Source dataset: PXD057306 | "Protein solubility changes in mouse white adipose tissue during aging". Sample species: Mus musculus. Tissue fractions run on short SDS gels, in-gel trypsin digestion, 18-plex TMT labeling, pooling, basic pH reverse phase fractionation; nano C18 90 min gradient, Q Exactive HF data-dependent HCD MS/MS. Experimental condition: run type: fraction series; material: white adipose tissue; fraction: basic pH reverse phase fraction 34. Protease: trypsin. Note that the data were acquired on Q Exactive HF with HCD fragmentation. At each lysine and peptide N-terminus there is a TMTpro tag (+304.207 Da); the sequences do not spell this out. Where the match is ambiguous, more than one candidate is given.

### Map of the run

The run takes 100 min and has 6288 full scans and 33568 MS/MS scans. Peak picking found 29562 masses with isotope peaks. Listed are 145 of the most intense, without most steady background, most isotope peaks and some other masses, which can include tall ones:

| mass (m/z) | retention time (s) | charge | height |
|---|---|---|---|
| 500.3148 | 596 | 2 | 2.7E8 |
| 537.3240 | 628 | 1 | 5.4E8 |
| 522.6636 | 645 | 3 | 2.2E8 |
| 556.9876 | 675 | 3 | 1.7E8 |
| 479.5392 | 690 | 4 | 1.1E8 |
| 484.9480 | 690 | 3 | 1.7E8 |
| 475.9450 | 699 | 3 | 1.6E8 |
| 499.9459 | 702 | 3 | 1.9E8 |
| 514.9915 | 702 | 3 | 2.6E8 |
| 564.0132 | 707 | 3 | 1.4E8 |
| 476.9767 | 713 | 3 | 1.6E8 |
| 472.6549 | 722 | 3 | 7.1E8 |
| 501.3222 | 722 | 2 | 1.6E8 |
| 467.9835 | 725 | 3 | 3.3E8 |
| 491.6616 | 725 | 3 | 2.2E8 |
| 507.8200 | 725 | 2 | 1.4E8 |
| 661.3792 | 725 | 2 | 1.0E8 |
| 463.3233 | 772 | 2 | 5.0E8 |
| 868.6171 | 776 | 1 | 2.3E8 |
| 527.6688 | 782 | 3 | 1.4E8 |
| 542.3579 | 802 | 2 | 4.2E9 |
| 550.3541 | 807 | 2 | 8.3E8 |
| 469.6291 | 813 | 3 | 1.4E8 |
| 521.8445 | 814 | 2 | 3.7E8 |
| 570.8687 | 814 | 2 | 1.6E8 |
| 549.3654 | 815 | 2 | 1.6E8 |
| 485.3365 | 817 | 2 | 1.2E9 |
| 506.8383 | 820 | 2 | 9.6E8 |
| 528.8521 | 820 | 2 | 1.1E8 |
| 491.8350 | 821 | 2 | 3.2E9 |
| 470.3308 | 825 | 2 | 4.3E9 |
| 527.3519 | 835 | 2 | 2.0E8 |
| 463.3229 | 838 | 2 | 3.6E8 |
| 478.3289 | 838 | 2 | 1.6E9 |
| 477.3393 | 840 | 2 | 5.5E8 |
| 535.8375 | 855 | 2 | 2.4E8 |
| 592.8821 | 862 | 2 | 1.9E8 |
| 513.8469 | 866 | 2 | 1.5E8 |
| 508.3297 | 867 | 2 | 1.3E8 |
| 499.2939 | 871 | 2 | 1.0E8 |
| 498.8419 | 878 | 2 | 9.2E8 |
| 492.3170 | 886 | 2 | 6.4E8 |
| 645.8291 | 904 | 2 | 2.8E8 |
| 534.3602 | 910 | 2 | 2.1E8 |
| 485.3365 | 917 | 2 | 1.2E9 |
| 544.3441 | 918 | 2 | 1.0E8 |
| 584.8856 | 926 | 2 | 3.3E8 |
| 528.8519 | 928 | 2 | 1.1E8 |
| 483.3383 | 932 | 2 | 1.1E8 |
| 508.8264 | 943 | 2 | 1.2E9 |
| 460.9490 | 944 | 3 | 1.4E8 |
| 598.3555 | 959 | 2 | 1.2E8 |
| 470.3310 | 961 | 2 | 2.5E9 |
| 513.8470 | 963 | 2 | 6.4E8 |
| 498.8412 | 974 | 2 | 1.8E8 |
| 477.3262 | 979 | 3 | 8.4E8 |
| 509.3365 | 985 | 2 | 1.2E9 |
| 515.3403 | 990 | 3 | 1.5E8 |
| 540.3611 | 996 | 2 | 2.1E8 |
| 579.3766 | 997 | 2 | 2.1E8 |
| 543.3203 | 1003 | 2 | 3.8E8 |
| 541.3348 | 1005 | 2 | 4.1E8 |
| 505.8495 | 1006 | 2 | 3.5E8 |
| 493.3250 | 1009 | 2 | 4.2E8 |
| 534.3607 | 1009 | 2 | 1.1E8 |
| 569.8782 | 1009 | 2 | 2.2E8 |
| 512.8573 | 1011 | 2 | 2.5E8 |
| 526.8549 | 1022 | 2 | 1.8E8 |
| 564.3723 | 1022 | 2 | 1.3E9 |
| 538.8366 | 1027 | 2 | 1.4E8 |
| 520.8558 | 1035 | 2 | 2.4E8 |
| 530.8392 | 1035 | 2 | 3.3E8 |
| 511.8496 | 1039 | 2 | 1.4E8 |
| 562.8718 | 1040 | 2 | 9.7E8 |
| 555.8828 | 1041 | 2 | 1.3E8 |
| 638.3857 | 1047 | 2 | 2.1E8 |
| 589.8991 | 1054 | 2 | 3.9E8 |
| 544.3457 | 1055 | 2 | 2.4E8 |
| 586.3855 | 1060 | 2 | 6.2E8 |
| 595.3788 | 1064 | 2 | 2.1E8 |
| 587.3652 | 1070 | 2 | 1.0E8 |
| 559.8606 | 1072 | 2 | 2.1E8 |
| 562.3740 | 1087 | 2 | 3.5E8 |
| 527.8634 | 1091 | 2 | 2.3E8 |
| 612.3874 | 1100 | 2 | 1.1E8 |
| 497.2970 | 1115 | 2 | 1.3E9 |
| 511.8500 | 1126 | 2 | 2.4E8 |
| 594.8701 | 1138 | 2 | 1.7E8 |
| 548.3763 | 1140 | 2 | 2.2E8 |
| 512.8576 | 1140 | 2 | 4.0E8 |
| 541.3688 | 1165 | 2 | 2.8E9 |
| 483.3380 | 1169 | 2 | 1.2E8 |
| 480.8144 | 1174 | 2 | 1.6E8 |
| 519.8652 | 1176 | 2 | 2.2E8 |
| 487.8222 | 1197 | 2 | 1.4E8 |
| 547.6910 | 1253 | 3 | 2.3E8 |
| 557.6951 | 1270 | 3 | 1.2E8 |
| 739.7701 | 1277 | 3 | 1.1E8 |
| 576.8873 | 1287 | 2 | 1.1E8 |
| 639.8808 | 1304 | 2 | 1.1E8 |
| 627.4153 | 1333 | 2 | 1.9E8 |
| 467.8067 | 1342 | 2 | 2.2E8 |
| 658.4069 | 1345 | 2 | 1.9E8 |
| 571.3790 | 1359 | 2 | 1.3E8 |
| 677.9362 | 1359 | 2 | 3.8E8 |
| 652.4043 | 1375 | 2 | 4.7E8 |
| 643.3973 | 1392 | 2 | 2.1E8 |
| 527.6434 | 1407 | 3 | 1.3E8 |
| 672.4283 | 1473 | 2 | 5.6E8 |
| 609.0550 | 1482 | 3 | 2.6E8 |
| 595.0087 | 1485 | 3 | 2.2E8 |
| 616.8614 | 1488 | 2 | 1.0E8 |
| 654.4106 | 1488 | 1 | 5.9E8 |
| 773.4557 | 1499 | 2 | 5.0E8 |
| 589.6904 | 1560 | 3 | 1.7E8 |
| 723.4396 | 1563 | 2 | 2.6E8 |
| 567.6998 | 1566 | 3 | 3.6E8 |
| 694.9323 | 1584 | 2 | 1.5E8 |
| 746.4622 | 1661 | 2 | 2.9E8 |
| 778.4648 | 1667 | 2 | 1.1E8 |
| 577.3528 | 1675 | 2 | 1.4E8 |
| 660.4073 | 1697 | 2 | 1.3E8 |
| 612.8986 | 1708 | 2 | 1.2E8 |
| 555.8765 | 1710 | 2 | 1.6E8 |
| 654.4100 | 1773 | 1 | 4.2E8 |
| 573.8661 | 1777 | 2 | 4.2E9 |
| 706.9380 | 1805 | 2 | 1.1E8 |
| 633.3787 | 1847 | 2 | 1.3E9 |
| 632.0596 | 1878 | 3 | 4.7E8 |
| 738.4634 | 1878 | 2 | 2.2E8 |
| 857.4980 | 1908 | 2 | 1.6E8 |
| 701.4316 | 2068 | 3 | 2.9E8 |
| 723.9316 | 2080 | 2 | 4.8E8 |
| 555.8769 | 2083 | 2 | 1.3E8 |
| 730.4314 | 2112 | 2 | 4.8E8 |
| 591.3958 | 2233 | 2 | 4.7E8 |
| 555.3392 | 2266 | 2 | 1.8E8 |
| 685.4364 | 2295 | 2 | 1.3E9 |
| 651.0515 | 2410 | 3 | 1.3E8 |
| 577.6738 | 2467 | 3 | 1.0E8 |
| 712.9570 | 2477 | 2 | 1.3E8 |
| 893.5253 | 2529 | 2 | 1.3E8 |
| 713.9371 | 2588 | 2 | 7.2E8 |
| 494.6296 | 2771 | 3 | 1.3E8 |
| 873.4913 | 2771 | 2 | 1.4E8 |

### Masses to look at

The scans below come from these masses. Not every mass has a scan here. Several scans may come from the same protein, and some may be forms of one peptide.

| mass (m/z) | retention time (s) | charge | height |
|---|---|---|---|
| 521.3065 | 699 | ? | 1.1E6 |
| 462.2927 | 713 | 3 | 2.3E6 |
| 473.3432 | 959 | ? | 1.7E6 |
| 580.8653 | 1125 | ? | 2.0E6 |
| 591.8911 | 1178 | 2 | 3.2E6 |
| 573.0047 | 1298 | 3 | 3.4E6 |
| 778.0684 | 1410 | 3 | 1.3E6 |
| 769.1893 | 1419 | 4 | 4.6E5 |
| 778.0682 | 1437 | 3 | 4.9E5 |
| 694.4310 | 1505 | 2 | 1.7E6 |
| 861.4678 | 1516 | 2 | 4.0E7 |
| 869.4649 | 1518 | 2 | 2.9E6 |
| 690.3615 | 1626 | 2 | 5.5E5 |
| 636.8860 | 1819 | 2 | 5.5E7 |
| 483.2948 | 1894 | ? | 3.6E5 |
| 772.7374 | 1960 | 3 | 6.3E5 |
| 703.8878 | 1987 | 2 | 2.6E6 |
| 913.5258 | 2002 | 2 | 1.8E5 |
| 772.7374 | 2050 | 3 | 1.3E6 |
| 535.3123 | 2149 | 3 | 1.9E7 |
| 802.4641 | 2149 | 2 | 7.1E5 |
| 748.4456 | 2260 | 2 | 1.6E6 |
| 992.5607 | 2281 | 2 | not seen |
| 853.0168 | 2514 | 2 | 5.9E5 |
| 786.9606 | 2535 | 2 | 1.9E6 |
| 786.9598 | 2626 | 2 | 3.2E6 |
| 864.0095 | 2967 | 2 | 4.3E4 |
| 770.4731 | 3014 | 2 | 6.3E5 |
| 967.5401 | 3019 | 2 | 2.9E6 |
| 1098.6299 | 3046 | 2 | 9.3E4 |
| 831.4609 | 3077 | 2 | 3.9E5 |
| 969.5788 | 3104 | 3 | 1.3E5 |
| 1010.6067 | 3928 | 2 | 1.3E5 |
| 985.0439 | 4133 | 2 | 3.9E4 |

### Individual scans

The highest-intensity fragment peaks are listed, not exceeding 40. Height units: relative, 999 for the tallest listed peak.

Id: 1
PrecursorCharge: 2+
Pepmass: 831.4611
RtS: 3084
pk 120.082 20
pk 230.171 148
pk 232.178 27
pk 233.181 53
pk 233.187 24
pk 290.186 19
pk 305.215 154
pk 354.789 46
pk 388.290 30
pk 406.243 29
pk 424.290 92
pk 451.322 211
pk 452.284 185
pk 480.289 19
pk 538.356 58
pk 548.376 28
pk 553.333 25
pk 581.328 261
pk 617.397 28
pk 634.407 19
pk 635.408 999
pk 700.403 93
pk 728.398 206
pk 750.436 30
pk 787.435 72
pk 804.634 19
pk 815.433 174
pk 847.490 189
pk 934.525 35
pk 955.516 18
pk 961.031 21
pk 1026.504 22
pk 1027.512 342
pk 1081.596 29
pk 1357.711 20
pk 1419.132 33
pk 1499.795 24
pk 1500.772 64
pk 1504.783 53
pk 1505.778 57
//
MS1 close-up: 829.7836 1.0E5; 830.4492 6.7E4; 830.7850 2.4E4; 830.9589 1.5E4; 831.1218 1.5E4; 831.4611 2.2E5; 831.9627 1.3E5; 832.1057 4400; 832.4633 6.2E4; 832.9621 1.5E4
Candidate: FEFSPDPSK
Chance of being right: 99%
From: Cytochrome P450 4B1 (Cyp4b1, Q64462)
Fragment annotation: 120.08 (Imm-F); 305.22 (tag ion); 424.29 (a1); 451.32 (y1); 452.28 (b1); 538.36 (y2); 553.33 (a2); 581.33 (b2); 617.40 (y3-H2O); 635.41 (y3); 700.40 (a3); 728.40 (b3); 750.44 (y4); 787.44 (a4); 815.43 (b4); 847.49 (y5); 934.53 (y6); 1027.51 (b6); 1081.60 (y7)

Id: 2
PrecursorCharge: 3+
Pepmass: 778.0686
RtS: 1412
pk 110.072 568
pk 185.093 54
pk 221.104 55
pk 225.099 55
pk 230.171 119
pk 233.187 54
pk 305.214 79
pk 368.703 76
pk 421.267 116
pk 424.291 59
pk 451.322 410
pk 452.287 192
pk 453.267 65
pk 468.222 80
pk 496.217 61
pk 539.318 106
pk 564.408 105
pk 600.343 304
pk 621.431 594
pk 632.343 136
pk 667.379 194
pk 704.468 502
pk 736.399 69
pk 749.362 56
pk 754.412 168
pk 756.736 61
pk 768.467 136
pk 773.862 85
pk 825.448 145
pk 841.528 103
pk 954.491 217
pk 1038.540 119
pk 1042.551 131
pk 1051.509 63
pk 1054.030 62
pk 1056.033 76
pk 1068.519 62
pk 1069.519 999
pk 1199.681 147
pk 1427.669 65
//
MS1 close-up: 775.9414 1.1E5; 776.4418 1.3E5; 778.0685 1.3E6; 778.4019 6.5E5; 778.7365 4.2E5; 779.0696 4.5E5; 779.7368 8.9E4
Candidate: FSQSAEDPSSSHM[+15.9949]GIK
Chance of being right: 99%
From: Seminal vesicle secretory protein 5 (Svs5, P30933)
Fragment annotation: 110.07 (Imm-H); 185.09 (internal PS); 225.10 (internal SH); 305.21 (tag ion); 421.27 (y5-CH4SO^2+); 424.29 (a1); 451.32 (y1); 452.29 (b1); 453.27 (y5^2+); 496.22 (internal PSSSH); 539.32 (b2); 564.41 (y2); 600.34 (y9-CH4SO^2+); 621.43 (y3); 632.34 (y9^2+); 667.38 (b3); 704.47 (y4-CH4SO); 736.40 (b4-H2O); 754.41 (b4); 756.74 (p-CH4SO^3+); 768.47 (y4); 773.86 (b12-H2O^2+); 825.45 (b5); 841.53 (y5-CH4SO); 954.49 (b6); 1051.51 (b7-H2O); 1069.52 (b7); 1199.68 (y9-CH4SO); 1427.67 (b11)

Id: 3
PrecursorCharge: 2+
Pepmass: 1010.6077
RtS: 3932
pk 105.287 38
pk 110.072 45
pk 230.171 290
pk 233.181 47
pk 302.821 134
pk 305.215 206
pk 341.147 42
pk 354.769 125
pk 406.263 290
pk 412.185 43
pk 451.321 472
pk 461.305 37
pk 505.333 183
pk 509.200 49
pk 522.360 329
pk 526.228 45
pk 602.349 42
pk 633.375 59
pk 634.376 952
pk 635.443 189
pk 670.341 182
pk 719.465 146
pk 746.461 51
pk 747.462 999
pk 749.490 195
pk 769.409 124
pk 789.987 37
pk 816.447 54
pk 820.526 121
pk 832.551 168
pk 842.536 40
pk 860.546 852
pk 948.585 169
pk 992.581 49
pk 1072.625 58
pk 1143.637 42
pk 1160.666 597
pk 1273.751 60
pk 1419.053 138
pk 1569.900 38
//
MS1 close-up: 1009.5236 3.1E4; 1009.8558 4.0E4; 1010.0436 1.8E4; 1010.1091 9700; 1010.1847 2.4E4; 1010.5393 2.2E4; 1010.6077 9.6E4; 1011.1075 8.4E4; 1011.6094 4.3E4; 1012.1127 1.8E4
Candidate: TVELLPDGAANLAK
Chance of being right: 99%
From: Coiled-coil domain-containing protein 22 (Ccdc22, Q9JIG7)
Fragment annotation: 305.22 (tag ion); 341.15 (internal PDGA); 406.26 (b1); 412.19 (internal PDGAA); 451.32 (y1); 505.33 (b2); 522.36 (y2); 526.23 (internal PDGAAN); 634.38 (b3); 635.44 (y3); 719.47 (a4); 747.46 (b4); 749.49 (y4); 820.53 (y5); 832.55 (a5); 842.54 (b5-H2O); 860.55 (b5); 948.59 (y7); 1072.63 (b7); 1143.64 (y9-NH3); 1160.67 (y9); 1273.75 (y10); 1569.90 (b13)

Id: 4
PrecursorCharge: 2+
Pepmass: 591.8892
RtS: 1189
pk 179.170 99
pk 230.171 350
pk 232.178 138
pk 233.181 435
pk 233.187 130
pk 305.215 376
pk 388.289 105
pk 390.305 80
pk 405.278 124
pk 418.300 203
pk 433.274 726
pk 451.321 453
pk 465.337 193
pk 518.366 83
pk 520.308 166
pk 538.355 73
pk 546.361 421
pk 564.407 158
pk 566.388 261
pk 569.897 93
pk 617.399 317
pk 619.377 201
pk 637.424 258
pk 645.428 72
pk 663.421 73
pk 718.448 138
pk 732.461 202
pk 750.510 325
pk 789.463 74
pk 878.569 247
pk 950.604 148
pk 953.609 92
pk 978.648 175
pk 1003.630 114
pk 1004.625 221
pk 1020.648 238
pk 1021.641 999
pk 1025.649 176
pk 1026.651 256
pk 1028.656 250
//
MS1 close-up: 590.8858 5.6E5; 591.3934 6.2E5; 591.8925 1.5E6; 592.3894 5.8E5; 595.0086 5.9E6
Candidate: QLVLLHR
Chance of being right: 80%
From: Patatin-like phospholipase domain-containing protein 6 (Pnpla6, Q3TRM4), if the peptide is right
Fragment annotation: 405.28 (a1); 433.27 (b1); 518.37 (a2); 538.36 (y4); 546.36 (b2); 637.42 (y5); 645.43 (b3); 750.51 (y6)

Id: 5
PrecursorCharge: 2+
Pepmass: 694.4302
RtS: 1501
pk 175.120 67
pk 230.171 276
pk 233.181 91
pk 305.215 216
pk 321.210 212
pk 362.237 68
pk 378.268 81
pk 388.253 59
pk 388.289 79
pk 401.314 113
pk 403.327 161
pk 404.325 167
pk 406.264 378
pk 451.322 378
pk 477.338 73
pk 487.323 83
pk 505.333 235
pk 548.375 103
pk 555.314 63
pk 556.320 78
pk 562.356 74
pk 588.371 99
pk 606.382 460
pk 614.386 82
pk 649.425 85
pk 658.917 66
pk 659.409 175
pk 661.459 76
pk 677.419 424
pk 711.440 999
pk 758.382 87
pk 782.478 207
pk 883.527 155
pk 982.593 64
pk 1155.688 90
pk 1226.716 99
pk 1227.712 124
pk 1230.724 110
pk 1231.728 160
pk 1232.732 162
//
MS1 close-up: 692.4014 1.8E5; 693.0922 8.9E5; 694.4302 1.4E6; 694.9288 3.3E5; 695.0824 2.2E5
Candidate: TVTAPYK
Chance of being right: 99%
From: Acyl-coenzyme A synthetase ACSM5, mitochondrial (Acsm5, Q8BGA8)
Fragment annotation: 305.22 (tag ion); 378.27 (a1); 406.26 (b1); 451.32 (y1); 477.34 (a2); 487.32 (b2-H2O); 505.33 (b2); 588.37 (b3-H2O); 606.38 (b3); 614.39 (y2); 649.43 (a4); 659.41 (b4-H2O); 677.42 (b4); 711.44 (y3); 782.48 (y4); 883.53 (y5); 982.59 (y6)

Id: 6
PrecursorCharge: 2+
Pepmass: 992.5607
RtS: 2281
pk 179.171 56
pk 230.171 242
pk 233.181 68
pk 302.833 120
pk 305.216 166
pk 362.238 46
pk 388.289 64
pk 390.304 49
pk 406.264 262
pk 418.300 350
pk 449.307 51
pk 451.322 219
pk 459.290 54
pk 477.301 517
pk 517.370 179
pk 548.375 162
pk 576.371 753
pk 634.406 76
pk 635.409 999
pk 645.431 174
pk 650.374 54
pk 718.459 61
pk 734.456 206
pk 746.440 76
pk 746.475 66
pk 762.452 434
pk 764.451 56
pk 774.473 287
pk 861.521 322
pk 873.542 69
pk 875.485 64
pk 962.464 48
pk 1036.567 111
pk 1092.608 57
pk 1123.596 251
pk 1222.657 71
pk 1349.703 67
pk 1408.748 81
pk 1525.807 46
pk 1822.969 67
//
Candidate: TAVWVSGSQEPSK
Chance of being right: 99%
From: Endothelial protein C receptor (Procr, Q64695)
Fragment annotation: 305.22 (tag ion); 406.26 (b1); 449.31 (a2); 451.32 (y1); 459.29 (b2-H2O); 477.30 (b2); 548.38 (a3); 576.37 (b3); 635.41 (y3); 734.46 (a4); 746.44 (y4-H2O); 762.45 (b4); 764.45 (y4); 861.52 (b5); 875.49 (y5-NH3); 1036.57 (y7); 1092.61 (b8); 1123.60 (y8); 1222.66 (y9); 1349.70 (b10); 1408.75 (y10)

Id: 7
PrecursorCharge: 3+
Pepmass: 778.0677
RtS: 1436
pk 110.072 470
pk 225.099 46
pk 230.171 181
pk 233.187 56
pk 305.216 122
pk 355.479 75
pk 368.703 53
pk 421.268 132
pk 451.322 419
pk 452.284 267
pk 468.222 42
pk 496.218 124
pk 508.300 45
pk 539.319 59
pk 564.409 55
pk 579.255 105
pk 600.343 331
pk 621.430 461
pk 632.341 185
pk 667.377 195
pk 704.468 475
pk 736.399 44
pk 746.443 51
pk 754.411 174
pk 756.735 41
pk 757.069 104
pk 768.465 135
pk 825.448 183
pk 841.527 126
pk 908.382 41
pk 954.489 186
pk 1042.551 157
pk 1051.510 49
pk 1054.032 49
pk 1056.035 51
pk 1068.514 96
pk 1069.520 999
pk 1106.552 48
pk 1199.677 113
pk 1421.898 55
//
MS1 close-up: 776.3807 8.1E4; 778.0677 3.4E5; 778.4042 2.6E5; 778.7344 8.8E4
The same precursor as scan 2 and at about the same time. Shared peaks include scan 2's b5, b6, b7, y1, y2, y3, y4 and y9^2+.
Candidate: FSQSAEDPSSSHM[+15.9949]GIK
Chance of being right: 99%
From: Seminal vesicle secretory protein 5 (Svs5, P30933)
Fragment annotation: 110.07 (Imm-H); 225.10 (internal SH); 305.22 (tag ion); 451.32 (y1); 452.28 (b1); 496.22 (internal PSSSH); 539.32 (b2); 564.41 (y2); 600.34 (y9-CH4SO^2+); 621.43 (y3); 632.34 (y9^2+); 667.38 (b3); 704.47 (y4-CH4SO); 736.40 (b4-H2O); 754.41 (b4); 756.74 (p-CH4SO^3+); 757.07 (p-CH4SO^3+ iso1); 768.47 (y4); 825.45 (b5); 841.53 (y5-CH4SO); 954.49 (b6); 1051.51 (b7-H2O); 1069.52 (b7); 1199.68 (y9-CH4SO)

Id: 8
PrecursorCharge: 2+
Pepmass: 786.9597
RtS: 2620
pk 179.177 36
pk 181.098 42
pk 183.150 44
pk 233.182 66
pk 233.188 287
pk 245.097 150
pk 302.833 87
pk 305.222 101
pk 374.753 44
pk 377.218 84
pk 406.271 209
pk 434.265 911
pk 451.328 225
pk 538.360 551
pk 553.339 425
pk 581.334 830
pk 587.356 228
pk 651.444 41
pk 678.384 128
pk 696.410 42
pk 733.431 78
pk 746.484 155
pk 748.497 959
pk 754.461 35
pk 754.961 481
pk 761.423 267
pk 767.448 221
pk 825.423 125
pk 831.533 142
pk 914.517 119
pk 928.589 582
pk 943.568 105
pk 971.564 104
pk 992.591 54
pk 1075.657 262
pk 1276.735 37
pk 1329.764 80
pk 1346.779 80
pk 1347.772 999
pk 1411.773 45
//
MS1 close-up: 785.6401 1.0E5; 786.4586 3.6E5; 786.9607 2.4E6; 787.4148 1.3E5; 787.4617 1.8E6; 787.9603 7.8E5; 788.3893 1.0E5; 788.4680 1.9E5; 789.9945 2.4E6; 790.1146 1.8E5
Candidate: EFPM[+15.9949]PISK
Chance of being right: 99%
From: Amine oxidase (Aoc1l3, Q6WIZ7)
Fragment annotation: 245.10 (internal PM[+15.9949]); 374.75 (y4^2+); 406.27 (a1); 434.27 (b1); 451.33 (y1); 538.36 (y2); 553.34 (a2); 581.33 (b2); 651.44 (y3); 678.38 (b3); 748.50 (y4); 754.96 (p-CH4SO^2+); 761.42 (b4-CH4SO); 825.42 (b4); 831.53 (y5-CH4SO); 928.59 (y6-CH4SO); 971.56 (b6-CH4SO); 992.59 (y6); 1075.66 (y7-CH4SO)

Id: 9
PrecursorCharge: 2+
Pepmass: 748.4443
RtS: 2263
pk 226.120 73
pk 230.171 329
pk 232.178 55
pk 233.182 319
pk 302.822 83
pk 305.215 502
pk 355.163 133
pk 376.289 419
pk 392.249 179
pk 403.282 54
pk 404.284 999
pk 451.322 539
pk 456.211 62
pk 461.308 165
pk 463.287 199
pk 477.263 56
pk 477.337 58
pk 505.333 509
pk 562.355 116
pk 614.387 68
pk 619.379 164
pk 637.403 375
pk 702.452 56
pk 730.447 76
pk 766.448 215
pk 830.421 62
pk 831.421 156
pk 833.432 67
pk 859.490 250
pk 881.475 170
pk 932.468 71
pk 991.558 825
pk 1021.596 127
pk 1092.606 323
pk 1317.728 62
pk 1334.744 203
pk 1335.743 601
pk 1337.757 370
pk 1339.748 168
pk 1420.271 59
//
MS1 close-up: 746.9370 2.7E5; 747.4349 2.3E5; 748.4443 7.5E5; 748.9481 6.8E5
Candidate: VTPQEWK
Chance of being right: 99%
From: Cytochrome c oxidase subunit 7B, mitochondrial (Cox7b2, Q9D2H1)
Fragment annotation: 226.12 (internal PQ); 305.22 (tag ion); 355.16 (internal PQE); 376.29 (a1); 404.28 (b1); 451.32 (y1); 456.21 (internal TPQE); 477.34 (a2); 505.33 (b2); 637.40 (y2); 702.45 (a4); 730.45 (b4); 766.45 (y3); 859.49 (b5); 991.56 (y5); 1092.61 (y6)

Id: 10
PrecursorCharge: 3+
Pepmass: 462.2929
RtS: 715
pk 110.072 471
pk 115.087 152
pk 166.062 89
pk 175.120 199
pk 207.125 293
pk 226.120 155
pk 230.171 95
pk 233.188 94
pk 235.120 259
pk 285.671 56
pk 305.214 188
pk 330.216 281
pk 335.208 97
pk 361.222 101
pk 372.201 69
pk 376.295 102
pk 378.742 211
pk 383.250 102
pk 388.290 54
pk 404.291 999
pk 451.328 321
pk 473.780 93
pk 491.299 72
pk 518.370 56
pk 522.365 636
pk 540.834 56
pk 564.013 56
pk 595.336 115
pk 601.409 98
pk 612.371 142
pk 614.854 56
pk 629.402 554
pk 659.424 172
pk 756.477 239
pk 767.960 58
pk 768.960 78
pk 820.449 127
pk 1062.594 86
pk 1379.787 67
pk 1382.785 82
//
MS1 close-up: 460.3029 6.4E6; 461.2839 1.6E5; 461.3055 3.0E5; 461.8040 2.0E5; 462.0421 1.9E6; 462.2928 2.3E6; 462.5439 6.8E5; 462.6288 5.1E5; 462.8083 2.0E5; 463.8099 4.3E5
Candidate: VPQPHAK
Chance of being right: 99%
From: Amine oxidase (Aoc1l3, Q6WIZ7)
Fragment annotation: 110.07 (Imm-H); 207.13 (internal PH-CO); 226.12 (internal PQ); 235.12 (internal PH); 330.22 (y3^2+); 376.30 (a1); 378.74 (y4^2+); 404.29 (b1); 451.33 (y1); 491.30 (y6^2+); 522.37 (y2); 601.41 (a3); 612.37 (b3-NH3); 629.40 (b3); 659.42 (y3); 756.48 (y4)

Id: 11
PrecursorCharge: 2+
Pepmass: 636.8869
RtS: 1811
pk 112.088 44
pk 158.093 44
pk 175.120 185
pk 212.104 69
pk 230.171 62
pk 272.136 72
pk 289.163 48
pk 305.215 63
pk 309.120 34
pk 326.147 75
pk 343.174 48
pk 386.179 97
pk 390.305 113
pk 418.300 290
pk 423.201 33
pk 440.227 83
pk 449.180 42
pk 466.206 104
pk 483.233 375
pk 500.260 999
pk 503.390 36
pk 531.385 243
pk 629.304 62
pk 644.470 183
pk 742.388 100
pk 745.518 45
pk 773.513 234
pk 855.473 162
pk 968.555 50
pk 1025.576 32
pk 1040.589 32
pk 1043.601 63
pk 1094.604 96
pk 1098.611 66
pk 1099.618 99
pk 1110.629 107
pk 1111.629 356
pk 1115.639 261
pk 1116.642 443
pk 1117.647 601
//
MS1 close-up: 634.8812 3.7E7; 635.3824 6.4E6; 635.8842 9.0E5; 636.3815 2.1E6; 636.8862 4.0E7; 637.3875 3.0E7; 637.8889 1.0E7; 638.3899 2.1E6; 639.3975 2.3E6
Candidate: LILEPNNR
Chance of being right: 99%
From: Plasminogen (Plg, P20918)
Fragment annotation: 112.09 (Imm-R-NH3); 158.09 (y1-NH3); 175.12 (y1); 212.10 (internal PN); 272.14 (y2-NH3); 289.16 (y2); 305.22 (tag ion); 326.15 (internal PNN); 386.18 (y3-NH3); 390.31 (a1); 418.30 (b1); 483.23 (y4-NH3); 500.26 (y4); 503.39 (a2); 531.39 (b2); 629.30 (y5); 644.47 (b3); 742.39 (y6); 745.52 (a4); 773.51 (b4); 855.47 (y7)

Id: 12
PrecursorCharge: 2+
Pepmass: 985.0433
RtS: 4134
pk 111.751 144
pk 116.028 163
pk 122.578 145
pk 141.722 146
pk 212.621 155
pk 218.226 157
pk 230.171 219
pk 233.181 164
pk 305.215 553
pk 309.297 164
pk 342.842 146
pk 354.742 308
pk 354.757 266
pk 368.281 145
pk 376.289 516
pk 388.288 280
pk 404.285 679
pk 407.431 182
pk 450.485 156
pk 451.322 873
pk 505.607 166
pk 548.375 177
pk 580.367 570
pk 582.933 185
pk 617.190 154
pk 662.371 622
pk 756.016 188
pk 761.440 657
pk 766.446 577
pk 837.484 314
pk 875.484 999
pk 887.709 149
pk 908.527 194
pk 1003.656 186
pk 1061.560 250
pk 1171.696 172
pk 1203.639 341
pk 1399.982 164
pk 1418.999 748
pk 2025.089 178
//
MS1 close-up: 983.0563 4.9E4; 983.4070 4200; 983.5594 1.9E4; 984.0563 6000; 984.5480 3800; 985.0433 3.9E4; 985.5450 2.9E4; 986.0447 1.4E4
Candidate: VEEVNWAAWEK
Chance of being right: 99%
From: Transient receptor potential cation channel subfamily V member 2 (Trpv2, Q9WTR1)
Fragment annotation: 305.22 (tag ion); 376.29 (a1); 404.29 (b1); 451.32 (y1); 580.37 (y2); 662.37 (b3); 761.44 (b4); 766.45 (y3); 837.48 (y4); 875.48 (b5); 908.53 (y5); 1061.56 (b6); 1203.64 (b8)

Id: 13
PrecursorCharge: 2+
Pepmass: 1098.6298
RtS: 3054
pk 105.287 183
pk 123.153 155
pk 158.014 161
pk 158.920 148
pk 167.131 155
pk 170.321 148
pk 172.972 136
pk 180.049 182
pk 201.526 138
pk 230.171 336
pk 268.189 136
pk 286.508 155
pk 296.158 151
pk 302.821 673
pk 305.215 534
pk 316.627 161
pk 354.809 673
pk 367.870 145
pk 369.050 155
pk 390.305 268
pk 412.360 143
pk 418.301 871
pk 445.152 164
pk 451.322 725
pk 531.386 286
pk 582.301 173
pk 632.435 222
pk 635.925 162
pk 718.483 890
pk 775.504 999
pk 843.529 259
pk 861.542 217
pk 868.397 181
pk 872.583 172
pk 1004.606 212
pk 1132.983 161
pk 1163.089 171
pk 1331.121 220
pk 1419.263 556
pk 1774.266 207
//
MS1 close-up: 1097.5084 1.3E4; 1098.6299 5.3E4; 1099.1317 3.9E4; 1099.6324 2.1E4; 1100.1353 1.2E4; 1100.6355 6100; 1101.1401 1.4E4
Candidate: LLTTQSEDTQGPGLK
Chance of being right: 99%
From: Pro-interleukin-16 (Il16, O54824)
Fragment annotation: 305.22 (tag ion); 390.31 (a1); 418.30 (b1); 451.32 (y1); 531.39 (b2); 632.44 (b3); 718.48 (y4); 775.50 (y5); 843.53 (b5-H2O); 861.54 (b5); 1004.61 (y7)

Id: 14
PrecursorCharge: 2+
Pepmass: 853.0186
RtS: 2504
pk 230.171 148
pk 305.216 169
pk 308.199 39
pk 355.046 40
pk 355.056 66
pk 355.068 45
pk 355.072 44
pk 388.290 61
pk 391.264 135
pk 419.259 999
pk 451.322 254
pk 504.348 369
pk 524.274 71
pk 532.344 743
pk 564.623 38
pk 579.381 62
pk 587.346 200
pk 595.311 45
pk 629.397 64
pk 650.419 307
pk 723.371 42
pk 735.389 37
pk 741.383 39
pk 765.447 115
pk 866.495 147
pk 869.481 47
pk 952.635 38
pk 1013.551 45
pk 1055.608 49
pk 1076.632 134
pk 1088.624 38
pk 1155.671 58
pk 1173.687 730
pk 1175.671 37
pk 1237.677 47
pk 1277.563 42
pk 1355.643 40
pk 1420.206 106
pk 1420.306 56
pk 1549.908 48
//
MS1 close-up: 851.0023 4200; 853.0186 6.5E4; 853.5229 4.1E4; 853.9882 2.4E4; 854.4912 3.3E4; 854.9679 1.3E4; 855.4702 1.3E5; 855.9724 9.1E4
Candidate: NLPPLTDAQK
Chance of being right: 99%
From: COP9 signalosome complex subunit 7a (Cops7a, Q9CZ04)
Fragment annotation: 305.22 (tag ion); 308.20 (internal LPP); 391.26 (a1); 419.26 (b1); 451.32 (y1); 504.35 (a2); 524.27 (internal PPLTD); 532.34 (b2); 579.38 (y2); 587.35 (y8^2+); 595.31 (internal PPLTDA); 629.40 (b3); 650.42 (y3); 765.45 (y4); 866.50 (y5); 1055.61 (b7); 1076.63 (y7); 1155.67 (y8-H2O); 1173.69 (y8); 1237.68 (b9-NH3)

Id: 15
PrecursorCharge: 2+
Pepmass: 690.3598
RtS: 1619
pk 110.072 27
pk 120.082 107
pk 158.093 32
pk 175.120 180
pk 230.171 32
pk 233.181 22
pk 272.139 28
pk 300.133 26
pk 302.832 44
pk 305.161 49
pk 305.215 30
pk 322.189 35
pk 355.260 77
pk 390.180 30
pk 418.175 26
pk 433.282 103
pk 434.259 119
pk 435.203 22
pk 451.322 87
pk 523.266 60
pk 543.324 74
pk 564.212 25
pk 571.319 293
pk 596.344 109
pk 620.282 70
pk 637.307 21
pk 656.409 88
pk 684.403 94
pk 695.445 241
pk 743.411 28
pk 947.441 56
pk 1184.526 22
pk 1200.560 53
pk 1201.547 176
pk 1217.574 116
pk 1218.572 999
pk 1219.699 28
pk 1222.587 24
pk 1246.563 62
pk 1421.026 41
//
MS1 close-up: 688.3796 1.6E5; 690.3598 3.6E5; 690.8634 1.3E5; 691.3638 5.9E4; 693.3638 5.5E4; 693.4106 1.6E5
Candidate: QYFNSNFR
Chance of being right: 99%
From: Amine oxidase (Aoc1l3, Q6WIZ7)
Fragment annotation: 120.08 (Imm-F); 158.09 (y1-NH3); 175.12 (y1); 305.16 (y2-NH3); 305.22 (tag ion); 322.19 (y2); 523.27 (y4); 596.34 (b2); 620.28 (y5-NH3); 637.31 (y5); 743.41 (b3); 947.44 (y7)

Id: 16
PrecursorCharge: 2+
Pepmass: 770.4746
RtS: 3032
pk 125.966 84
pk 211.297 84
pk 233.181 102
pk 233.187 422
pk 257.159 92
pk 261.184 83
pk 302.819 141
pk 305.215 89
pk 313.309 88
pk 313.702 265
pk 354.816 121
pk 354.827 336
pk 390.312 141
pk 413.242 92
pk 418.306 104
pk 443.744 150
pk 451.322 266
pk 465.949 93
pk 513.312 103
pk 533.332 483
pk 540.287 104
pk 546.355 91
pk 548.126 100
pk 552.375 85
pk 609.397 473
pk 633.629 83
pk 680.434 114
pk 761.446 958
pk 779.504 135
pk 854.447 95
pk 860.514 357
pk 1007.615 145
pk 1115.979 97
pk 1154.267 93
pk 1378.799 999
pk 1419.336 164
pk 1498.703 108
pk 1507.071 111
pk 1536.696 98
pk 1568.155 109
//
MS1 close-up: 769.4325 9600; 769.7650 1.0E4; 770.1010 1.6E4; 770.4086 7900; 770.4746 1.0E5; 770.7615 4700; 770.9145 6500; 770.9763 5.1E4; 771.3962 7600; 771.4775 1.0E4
Candidate: IDLDVAGTK
Chance of being right: 90%
From: Amine oxidase (Aoc1l3, Q6WIZ7)
Fragment annotation: 390.31 (a1); 418.31 (b1); 451.32 (y1); 533.33 (b2); 552.38 (y2); 609.40 (y3); 680.43 (y4); 761.45 (b4); 779.50 (y5); 860.51 (b5); 1007.62 (y7)

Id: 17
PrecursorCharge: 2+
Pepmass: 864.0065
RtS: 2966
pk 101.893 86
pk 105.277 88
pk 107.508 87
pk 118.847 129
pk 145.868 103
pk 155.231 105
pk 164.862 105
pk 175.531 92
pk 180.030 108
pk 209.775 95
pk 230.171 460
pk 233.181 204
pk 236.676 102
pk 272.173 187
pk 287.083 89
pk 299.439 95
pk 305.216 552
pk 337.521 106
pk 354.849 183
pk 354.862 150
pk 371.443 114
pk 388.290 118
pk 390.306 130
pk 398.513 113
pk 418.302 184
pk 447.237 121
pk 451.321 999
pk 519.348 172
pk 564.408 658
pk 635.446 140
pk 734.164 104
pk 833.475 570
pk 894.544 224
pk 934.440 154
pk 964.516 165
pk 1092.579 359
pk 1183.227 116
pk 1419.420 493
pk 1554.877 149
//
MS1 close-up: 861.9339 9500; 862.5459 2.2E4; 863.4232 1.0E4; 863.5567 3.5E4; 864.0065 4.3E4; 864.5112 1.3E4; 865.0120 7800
Candidate: LTAQDMQAIK
Chance of being right: 99%
From: Peroxisome assembly protein 12 (Pex12, Q8VC48)
Fragment annotation: 305.22 (tag ion); 390.31 (a1); 418.30 (b1); 451.32 (y1); 519.35 (b2); 564.41 (y2); 635.45 (y3); 833.48 (b5); 894.54 (y5); 964.52 (b6); 1092.58 (b7)

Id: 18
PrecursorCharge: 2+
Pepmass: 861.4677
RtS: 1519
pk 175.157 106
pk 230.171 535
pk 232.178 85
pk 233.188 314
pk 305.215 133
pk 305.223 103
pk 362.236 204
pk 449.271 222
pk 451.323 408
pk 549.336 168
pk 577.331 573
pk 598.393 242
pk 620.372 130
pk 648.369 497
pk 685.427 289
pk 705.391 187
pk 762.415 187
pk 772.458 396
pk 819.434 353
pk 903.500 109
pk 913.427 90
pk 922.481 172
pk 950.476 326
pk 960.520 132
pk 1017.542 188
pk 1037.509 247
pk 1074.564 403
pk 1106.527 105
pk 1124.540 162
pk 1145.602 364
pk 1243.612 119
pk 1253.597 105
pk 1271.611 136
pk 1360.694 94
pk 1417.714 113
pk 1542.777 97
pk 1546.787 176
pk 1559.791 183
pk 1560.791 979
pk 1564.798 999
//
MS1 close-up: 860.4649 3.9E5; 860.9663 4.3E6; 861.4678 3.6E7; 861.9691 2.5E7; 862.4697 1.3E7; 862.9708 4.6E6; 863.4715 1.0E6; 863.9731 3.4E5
Candidate: GSQAGGGMSSFK
Chance of being right: 99%
From: Seminal vesicle secretory protein 5 (Svs5, P30933)
Fragment annotation: 305.22 (tag ion); 362.24 (b1); 449.27 (b2); 451.32 (y1); 549.34 (a3); 577.33 (b3); 598.39 (y2); 620.37 (a4); 648.37 (b4); 685.43 (y3); 705.39 (b5); 762.42 (b6); 772.46 (y4); 819.43 (b7); 903.50 (y5); 922.48 (a8); 950.48 (b8); 960.52 (y6); 1017.54 (y7); 1037.51 (b9); 1074.56 (y8); 1106.53 (b10-H2O); 1124.54 (b10); 1145.60 (y9); 1243.61 (a11); 1253.60 (b11-H2O); 1271.61 (b11); 1360.69 (y11)

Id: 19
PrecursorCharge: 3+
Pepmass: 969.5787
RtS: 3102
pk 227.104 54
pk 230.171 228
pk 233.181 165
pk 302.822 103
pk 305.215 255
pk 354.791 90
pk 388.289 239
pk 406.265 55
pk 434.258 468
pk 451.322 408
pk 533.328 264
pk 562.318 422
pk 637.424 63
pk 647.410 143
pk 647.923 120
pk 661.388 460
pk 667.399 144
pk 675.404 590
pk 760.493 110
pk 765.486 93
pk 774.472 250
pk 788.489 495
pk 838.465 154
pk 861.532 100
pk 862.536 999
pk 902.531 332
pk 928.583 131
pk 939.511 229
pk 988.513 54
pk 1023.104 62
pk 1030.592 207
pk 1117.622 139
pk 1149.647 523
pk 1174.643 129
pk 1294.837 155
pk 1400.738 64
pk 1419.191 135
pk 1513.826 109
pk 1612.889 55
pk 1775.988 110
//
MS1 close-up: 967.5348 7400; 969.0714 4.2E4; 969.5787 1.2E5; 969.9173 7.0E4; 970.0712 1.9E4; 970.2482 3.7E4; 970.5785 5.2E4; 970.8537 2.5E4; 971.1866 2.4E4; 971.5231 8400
Candidate: EVQLQQSGPELVKPGASVK
Chance of being right: 99%
From: Immunoglobulin heavy variable V1-18 (Ighv1-18, A0A0A6YXN4) (or a close relative)
Fragment annotation: 227.10 (internal PE); 305.22 (tag ion); 406.27 (a1); 434.26 (b1); 451.32 (y1); 533.33 (b2); 637.42 (y3); 647.92 (y7^2+); 661.39 (b3); 765.49 (y5); 774.47 (b4); 862.54 (y6); 902.53 (b5); 1023.10 (b13^2+); 1030.59 (b6); 1117.62 (b7); 1174.64 (b8); 1294.84 (y7); 1400.74 (b10); 1513.83 (b11); 1612.89 (b12)
Apparently also in the isolation window: EQLLPITGNSEK, 2+, precursor 969.07. Ions: 562.32 (b2); 667.40 (y3); 675.40 (b3); 788.49 (b4); 838.47 (y5); 939.51 (y6); 1149.65 (y8)

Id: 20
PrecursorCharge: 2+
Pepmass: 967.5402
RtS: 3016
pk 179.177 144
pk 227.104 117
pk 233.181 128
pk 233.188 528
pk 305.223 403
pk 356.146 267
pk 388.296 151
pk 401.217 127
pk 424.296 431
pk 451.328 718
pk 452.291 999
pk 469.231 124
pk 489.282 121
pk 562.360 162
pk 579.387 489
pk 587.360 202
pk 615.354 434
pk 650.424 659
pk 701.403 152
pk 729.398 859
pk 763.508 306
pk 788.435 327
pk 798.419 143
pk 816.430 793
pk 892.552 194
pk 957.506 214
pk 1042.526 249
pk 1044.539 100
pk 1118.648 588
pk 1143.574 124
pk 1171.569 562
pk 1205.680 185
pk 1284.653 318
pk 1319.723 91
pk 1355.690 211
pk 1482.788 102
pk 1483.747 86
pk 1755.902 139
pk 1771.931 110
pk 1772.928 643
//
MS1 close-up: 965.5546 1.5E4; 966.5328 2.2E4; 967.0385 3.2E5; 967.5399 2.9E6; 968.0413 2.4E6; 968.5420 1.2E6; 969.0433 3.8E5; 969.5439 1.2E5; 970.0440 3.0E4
Candidate: FYNSPEELAQK
Chance of being right: 99%
From: Amine oxidase (Aoc1l3, Q6WIZ7)
Fragment annotation: 227.10 (internal PE); 356.15 (internal PEE); 424.30 (a1); 451.33 (y1); 452.29 (b1); 469.23 (internal PEEL); 562.36 (y2-NH3); 579.39 (y2); 587.36 (a2); 615.35 (b2); 650.42 (y3); 701.40 (a3); 729.40 (b3); 763.51 (y4); 788.44 (a4); 798.42 (b4-H2O); 816.43 (b4); 892.55 (y5); 1042.53 (b6); 1118.65 (y7); 1143.57 (a7); 1171.57 (b7); 1205.68 (y8); 1284.65 (b8); 1319.72 (y9); 1355.69 (b9); 1482.79 (y10); 1483.75 (b10)

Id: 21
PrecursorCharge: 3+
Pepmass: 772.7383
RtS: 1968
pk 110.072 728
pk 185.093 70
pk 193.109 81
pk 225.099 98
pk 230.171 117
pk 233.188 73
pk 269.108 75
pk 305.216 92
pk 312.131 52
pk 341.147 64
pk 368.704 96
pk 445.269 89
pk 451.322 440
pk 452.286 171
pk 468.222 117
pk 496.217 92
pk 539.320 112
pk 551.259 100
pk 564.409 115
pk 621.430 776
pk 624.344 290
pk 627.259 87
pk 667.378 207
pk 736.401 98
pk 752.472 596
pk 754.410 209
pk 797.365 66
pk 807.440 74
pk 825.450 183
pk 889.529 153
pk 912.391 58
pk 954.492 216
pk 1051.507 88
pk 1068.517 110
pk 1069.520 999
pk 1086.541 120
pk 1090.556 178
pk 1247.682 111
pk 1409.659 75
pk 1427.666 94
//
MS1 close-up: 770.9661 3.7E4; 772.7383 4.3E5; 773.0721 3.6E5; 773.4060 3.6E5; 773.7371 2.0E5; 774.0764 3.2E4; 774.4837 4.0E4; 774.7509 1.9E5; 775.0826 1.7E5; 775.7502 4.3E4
Against scan 7, the neutral mass is about 15.99 Da lighter. Recurring here: scan 7's b3, b4, b5, b6, b7, y1, y2 and y3. Shifted by that mass, divided by the ion's charge: that scan's y4 to 752.47, y9^2+ to 624.34.
Candidate: FSQSAEDPSSSHMGIK
Chance of being right: 99%
From: Seminal vesicle secretory protein 5 (Svs5, P30933)
Fragment annotation: 110.07 (Imm-H); 185.09 (internal PS); 225.10 (internal SH); 269.11 (internal HM); 305.22 (tag ion); 312.13 (internal SSH); 445.27 (y5^2+); 451.32 (y1); 452.29 (b1); 496.22 (internal PSSSH); 539.32 (b2); 564.41 (y2); 621.43 (y3); 624.34 (y9^2+); 627.26 (internal PSSSHM); 667.38 (b3); 736.40 (b4-H2O); 752.47 (y4); 754.41 (b4); 807.44 (b5-H2O); 825.45 (b5); 889.53 (y5); 954.49 (b6); 1051.51 (b7-H2O); 1069.52 (b7); 1247.68 (y9); 1409.66 (b11-H2O); 1427.67 (b11)

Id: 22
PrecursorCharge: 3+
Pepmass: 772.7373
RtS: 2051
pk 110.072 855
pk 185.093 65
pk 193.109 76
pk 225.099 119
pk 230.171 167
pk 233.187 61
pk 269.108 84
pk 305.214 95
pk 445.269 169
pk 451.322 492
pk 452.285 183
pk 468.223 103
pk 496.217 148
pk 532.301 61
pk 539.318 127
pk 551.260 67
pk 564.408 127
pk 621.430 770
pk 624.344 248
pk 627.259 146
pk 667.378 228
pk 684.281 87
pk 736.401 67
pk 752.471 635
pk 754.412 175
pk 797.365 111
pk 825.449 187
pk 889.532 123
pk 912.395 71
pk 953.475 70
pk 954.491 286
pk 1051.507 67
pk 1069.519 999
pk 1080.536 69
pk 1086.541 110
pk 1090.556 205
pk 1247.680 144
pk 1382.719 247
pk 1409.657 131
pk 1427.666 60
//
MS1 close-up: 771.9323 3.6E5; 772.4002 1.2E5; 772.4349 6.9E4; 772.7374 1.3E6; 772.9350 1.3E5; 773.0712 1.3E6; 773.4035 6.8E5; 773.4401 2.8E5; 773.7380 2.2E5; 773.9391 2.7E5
The same precursor as scan 21. Shared peaks include scan 21's y1, y2, y3, y4, y5, y5^2+, y9 and y9^2+.
Candidate: FSQSAEDPSSSHMGIK
Chance of being right: 99%
From: Seminal vesicle secretory protein 5 (Svs5, P30933)
Fragment annotation: 110.07 (Imm-H); 185.09 (internal PS); 225.10 (internal SH); 269.11 (internal HM); 305.21 (tag ion); 445.27 (y5^2+); 451.32 (y1); 452.29 (b1); 496.22 (internal PSSSH); 532.30 (y7^2+); 539.32 (b2); 564.41 (y2); 621.43 (y3); 624.34 (y9^2+); 627.26 (internal PSSSHM); 667.38 (b3); 736.40 (b4-H2O); 752.47 (y4); 754.41 (b4); 825.45 (b5); 889.53 (y5); 954.49 (b6); 1051.51 (b7-H2O); 1069.52 (b7); 1247.68 (y9); 1409.66 (b11-H2O); 1427.67 (b11)

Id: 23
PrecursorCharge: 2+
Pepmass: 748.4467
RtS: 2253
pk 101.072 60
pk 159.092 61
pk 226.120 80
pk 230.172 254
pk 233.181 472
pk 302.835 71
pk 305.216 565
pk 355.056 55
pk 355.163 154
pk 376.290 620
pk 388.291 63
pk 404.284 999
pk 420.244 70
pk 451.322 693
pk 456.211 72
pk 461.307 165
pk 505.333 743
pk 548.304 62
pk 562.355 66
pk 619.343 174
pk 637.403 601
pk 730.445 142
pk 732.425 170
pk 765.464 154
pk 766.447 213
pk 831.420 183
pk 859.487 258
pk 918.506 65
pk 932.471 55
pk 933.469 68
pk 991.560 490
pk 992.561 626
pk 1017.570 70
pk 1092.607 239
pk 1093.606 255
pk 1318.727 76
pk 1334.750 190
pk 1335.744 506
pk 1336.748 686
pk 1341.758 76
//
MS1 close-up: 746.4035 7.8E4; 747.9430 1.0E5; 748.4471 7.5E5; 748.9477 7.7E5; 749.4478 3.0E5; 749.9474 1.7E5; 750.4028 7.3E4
Same precursor as scan 9 and at about the same time. The peaks in common include scan 9's b2, b4, b5, y1, y2, y3, y5 and y6.
Candidate: VTPQEWK
Chance of being right: 99%
From: Cytochrome c oxidase subunit 7B, mitochondrial (Cox7b2, Q9D2H1)
Fragment annotation: 101.07 (Imm-Q); 159.09 (Imm-W); 226.12 (internal PQ); 305.22 (tag ion); 355.16 (internal PQE); 376.29 (a1); 404.28 (b1); 451.32 (y1); 456.21 (internal TPQE); 505.33 (b2); 637.40 (y2); 730.45 (b4); 766.45 (y3); 859.49 (b5); 991.56 (y5); 1092.61 (y6); 1093.61 (y6 iso1)
Apparently also in the isolation window: DQALWQK, 2+, precursor 748.94. Ions: 548.30 (b2); 619.34 (b3); 732.43 (b4); 765.46 (y3); 918.51 (b5)

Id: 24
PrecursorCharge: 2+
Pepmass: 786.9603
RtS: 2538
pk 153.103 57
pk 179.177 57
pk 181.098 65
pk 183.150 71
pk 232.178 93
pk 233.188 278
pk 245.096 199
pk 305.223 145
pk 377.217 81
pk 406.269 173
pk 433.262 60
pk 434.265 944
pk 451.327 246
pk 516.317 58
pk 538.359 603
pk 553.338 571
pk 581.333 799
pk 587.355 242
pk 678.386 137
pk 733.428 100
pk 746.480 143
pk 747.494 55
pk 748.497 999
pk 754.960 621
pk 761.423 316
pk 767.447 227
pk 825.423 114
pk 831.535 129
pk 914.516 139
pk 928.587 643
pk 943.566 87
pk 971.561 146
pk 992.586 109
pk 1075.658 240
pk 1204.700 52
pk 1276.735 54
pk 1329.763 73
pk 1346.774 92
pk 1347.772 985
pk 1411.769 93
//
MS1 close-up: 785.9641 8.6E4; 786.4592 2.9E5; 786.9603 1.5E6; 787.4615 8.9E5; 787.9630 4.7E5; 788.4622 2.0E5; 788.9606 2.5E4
Same precursor as scan 8. The peaks in common include scan 8's b1, b2, b3, b4, y1, y2, y4 and y6.
Candidate: EFPM[+15.9949]PISK
Chance of being right: 90%
From: Amine oxidase (Aoc1l3, Q6WIZ7)
Fragment annotation: 245.10 (internal PM[+15.9949]); 406.27 (a1); 434.27 (b1); 451.33 (y1); 538.36 (y2); 553.34 (a2); 581.33 (b2); 678.39 (b3); 748.50 (y4); 754.96 (p-CH4SO^2+); 761.42 (b4-CH4SO); 825.42 (b4); 831.54 (y5-CH4SO); 928.59 (y6-CH4SO); 971.56 (b6-CH4SO); 992.59 (y6); 1075.66 (y7-CH4SO)

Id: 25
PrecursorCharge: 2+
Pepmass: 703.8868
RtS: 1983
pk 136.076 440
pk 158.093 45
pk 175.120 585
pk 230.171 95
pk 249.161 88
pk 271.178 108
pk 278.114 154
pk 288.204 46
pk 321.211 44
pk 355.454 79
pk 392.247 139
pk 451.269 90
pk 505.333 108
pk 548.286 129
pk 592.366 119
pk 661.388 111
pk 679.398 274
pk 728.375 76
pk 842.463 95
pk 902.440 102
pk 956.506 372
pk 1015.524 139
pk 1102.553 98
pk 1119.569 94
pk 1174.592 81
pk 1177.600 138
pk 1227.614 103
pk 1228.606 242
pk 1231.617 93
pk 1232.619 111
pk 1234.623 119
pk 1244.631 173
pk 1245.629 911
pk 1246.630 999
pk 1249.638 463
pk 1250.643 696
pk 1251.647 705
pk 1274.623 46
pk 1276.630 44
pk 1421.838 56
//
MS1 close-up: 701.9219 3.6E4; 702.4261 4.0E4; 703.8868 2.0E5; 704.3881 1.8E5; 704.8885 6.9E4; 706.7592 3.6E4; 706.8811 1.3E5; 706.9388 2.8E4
Candidate: SLSSYNYIR
Chance of being right: 99%
From: Unconventional myosin-Id (Myo1d, Q5SYD0)
Fragment annotation: 136.08 (Imm-Y); 158.09 (y1-NH3); 175.12 (y1); 271.18 (y2-NH3); 288.20 (y2); 392.25 (b1); 451.27 (y3); 505.33 (b2); 548.29 (y4-NH3); 592.37 (b3); 661.39 (b4-H2O); 679.40 (b4); 728.38 (y5); 842.46 (b5); 902.44 (y7); 956.51 (b6); 1015.52 (y8); 1119.57 (b7)

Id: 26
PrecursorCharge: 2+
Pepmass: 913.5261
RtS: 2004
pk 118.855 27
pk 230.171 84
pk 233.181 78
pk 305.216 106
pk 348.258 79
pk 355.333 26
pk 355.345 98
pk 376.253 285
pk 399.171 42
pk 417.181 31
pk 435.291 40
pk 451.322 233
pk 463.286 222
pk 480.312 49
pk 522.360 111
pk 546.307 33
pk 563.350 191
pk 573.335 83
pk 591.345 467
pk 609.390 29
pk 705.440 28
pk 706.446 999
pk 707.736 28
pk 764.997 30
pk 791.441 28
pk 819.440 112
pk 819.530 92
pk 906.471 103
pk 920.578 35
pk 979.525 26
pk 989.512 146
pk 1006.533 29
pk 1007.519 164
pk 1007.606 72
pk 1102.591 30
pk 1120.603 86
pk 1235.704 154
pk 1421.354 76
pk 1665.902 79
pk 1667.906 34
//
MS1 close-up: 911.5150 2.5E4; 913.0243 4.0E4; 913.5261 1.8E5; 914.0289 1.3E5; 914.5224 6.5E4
Candidate: ASQPMSTLPSAK
Chance of being right: 99%
From: Ly6/PLAUR domain-containing protein 4 (Lypd4, Q8BVP6)
Fragment annotation: 305.22 (tag ion); 348.26 (a1); 376.25 (b1); 417.18 (internal PMST); 435.29 (a2); 451.32 (y1); 463.29 (b2); 522.36 (y2); 563.35 (a3); 573.34 (b3-H2O); 591.35 (b3); 609.39 (y3); 706.45 (y4); 791.44 (a5); 819.44 (b5); 819.53 (y5); 906.47 (b6); 920.58 (y6); 979.53 (a7); 989.51 (b7-H2O); 1007.52 (b7); 1007.61 (y7); 1102.59 (b8-H2O); 1120.60 (b8); 1235.70 (y9)

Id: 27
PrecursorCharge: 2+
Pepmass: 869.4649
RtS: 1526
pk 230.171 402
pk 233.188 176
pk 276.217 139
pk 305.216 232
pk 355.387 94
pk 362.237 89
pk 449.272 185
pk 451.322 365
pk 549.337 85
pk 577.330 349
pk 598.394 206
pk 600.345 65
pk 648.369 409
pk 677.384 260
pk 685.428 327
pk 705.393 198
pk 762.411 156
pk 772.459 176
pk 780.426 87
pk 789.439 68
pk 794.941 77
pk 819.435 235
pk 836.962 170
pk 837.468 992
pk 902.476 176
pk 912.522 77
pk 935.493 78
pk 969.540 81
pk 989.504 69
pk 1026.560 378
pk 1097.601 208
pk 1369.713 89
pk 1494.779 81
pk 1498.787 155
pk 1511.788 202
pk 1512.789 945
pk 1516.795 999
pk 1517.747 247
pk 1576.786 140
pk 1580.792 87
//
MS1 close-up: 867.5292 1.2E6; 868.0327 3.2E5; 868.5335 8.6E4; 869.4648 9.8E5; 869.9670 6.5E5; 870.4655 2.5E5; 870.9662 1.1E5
Against scan 18, the neutral mass is about 15.99 Da heavier. Shared peaks include scan 18's b4, b5, b6, b7, y1, y2, y3 and y4.
Candidate: GSQAGGGM[+15.9949]SSFK
Chance of being right: 99%
From: Seminal vesicle secretory protein 5 (Svs5, P30933)
Fragment annotation: 305.22 (tag ion); 362.24 (b1); 449.27 (b2); 451.32 (y1); 549.34 (a3); 577.33 (b3); 598.39 (y2); 648.37 (b4); 685.43 (y3); 705.39 (b5); 762.41 (b6); 772.46 (y4); 819.44 (b7); 837.47 (p-CH4SO^2+); 902.48 (y5-NH3); 912.52 (y6-CH4SO); 969.54 (y7-CH4SO); 989.50 (b9-CH4SO); 1026.56 (y8-CH4SO); 1097.60 (y9-CH4SO)

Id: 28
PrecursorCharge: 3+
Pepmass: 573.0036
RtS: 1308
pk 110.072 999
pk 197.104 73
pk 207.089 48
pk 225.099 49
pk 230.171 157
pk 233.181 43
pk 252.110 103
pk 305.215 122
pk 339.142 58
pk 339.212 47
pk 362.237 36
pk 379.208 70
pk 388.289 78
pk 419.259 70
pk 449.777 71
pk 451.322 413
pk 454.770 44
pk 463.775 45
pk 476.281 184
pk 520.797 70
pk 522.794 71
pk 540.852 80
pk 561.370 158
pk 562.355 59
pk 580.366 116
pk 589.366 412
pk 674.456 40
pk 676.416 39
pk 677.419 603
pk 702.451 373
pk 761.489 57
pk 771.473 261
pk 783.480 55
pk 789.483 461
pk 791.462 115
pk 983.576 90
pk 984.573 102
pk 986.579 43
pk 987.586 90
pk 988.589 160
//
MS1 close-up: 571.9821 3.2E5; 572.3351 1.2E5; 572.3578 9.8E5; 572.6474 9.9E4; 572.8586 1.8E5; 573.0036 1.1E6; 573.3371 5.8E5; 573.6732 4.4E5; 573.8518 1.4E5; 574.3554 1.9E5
Candidate: NGLLSHNPEK
Chance of being right: 99%
From: 55 kDa erythrocyte membrane protein (Mpp1, P70290)
Fragment annotation: 110.07 (Imm-H); 197.10 (internal SH-CO); 207.09 (internal SH-H2O); 225.10 (internal SH); 252.11 (internal HN); 305.22 (tag ion); 339.14 (internal SHN); 339.21 (y3^2+); 419.26 (b1); 451.32 (y1); 454.77 (b6-H2O^2+); 463.78 (b6^2+); 476.28 (b2); 520.80 (b7^2+); 561.37 (a3); 562.36 (y2-H2O); 580.37 (y2); 589.37 (b3); 674.46 (a4); 677.42 (y3); 702.45 (b4); 761.49 (a5); 771.47 (b5-H2O); 789.48 (b5); 791.46 (y4)

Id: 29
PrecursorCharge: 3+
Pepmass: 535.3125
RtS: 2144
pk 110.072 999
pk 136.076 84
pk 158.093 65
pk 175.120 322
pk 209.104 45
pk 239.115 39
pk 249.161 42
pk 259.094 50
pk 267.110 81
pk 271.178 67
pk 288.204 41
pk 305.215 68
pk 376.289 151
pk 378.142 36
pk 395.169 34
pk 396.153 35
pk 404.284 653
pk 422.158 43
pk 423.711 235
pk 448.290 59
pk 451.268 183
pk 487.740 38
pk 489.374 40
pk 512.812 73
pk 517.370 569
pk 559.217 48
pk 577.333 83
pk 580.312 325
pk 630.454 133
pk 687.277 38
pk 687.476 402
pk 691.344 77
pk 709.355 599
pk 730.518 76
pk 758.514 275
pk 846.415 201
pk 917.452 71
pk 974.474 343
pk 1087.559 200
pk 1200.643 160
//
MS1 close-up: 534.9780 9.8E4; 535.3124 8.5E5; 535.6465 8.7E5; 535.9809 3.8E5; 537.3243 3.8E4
Candidate: VILGAHEEYIR
Chance of being right: 99%
From: Plasminogen (Plg, P20918)
Fragment annotation: 110.07 (Imm-H); 136.08 (Imm-Y); 158.09 (y1-NH3); 175.12 (y1); 209.10 (internal AH); 239.12 (internal HE-CO); 259.09 (internal EE); 267.11 (internal HE); 271.18 (y2-NH3); 288.20 (y2); 305.22 (tag ion); 376.29 (a1); 378.14 (internal HEE-H2O); 395.17 (internal GAHE); 396.15 (internal HEE); 404.28 (b1); 422.16 (internal EEY); 423.71 (y6^2+); 448.29 (b6^2+); 451.27 (y3); 487.74 (y8^2+); 489.37 (a2); 512.81 (b7^2+); 517.37 (b2); 559.22 (internal HEEY); 577.33 (b8^2+); 580.31 (y4); 630.45 (b3); 687.48 (b4); 691.34 (y5-H2O); 709.36 (y5); 730.52 (a5); 758.51 (b5); 846.42 (y6); 917.45 (y7); 974.47 (y8); 1087.56 (y9); 1200.64 (y10)

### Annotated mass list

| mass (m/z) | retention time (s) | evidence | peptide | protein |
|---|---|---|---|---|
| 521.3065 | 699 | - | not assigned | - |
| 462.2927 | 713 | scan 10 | VPQPHAK | Aoc1l3 |
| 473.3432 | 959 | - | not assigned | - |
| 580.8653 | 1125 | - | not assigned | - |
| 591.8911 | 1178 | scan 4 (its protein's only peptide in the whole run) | QLVLLHR (uncertain) | Pnpla6, if the peptide is right (rests on one peptide) |
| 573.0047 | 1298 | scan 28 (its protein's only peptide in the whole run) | NGLLSHNPEK | Mpp1 (rests on one peptide) |
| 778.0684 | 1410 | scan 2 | FSQSAEDPSSSHM[+15.9949]GIK | Svs5 |
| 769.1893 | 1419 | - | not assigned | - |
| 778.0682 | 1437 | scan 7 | FSQSAEDPSSSHM[+15.9949]GIK | Svs5 |
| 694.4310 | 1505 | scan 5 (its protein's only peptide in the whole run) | TVTAPYK | Acsm5 (rests on one peptide) |
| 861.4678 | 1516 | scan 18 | GSQAGGGMSSFK | Svs5 |
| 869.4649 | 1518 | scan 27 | GSQAGGGM[+15.9949]SSFK | Svs5 |
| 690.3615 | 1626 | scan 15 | QYFNSNFR | Aoc1l3 |
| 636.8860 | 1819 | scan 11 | LILEPNNR | Plg |
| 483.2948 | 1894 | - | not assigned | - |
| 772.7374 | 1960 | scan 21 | FSQSAEDPSSSHMGIK | Svs5 |
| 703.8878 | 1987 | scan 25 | SLSSYNYIR | Myo1d |
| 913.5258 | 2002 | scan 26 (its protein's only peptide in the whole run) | ASQPMSTLPSAK | Lypd4 (rests on one peptide) |
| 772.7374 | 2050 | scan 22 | FSQSAEDPSSSHMGIK | Svs5 |
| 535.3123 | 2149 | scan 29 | VILGAHEEYIR | Plg |
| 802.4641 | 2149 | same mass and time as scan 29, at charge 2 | VILGAHEEYIR | Plg |
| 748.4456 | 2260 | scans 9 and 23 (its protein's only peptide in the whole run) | VTPQEWK | Cox7b2 (rests on one peptide) |
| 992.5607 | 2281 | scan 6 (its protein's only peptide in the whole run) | TAVWVSGSQEPSK | Procr (rests on one peptide) |
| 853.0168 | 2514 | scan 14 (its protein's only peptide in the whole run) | NLPPLTDAQK | Cops7a (rests on one peptide) |
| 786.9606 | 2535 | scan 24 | EFPM[+15.9949]PISK | Aoc1l3 |
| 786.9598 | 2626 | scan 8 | EFPM[+15.9949]PISK | Aoc1l3 |
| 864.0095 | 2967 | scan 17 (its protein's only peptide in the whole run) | LTAQDMQAIK | Pex12 (rests on one peptide) |
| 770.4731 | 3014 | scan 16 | IDLDVAGTK | Aoc1l3 |
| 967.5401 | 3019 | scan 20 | FYNSPEELAQK | Aoc1l3 |
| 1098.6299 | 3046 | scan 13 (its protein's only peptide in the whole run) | LLTTQSEDTQGPGLK | Il16 (rests on one peptide) |
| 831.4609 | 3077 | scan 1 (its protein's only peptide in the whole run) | FEFSPDPSK | Cyp4b1 (rests on one peptide) |
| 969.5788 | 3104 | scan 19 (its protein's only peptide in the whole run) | EVQLQQSGPELVKPGASVK | Ighv1-18 (or a close relative) (rests on one peptide) |
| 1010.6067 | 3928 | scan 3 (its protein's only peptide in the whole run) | TVELLPDGAANLAK | Ccdc22 (rests on one peptide) |
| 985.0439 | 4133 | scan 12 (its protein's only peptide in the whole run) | VEEVNWAAWEK | Trpv2 (rests on one peptide) |

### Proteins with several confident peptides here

- Scans 2, 7, 18, 21, 22 and 27: 2 peptides of Seminal vesicle secretory protein 5 (Svs5, P30933). These scans cover residues 26-41 and 102-113 of its 122 residues.
- Scans 8, 10, 15, 16, 20 and 24: 5 peptides of Amine oxidase (Aoc1l3, Q6WIZ7). These scans cover residues 247-257, 308-315, 374-380, 533-540 and 622-630 of its 820 residues.
- Scans 11 and 29: 2 peptides of Plasminogen (Plg, P20918). These scans cover residues 637-647 and 659-666 of its 812 residues.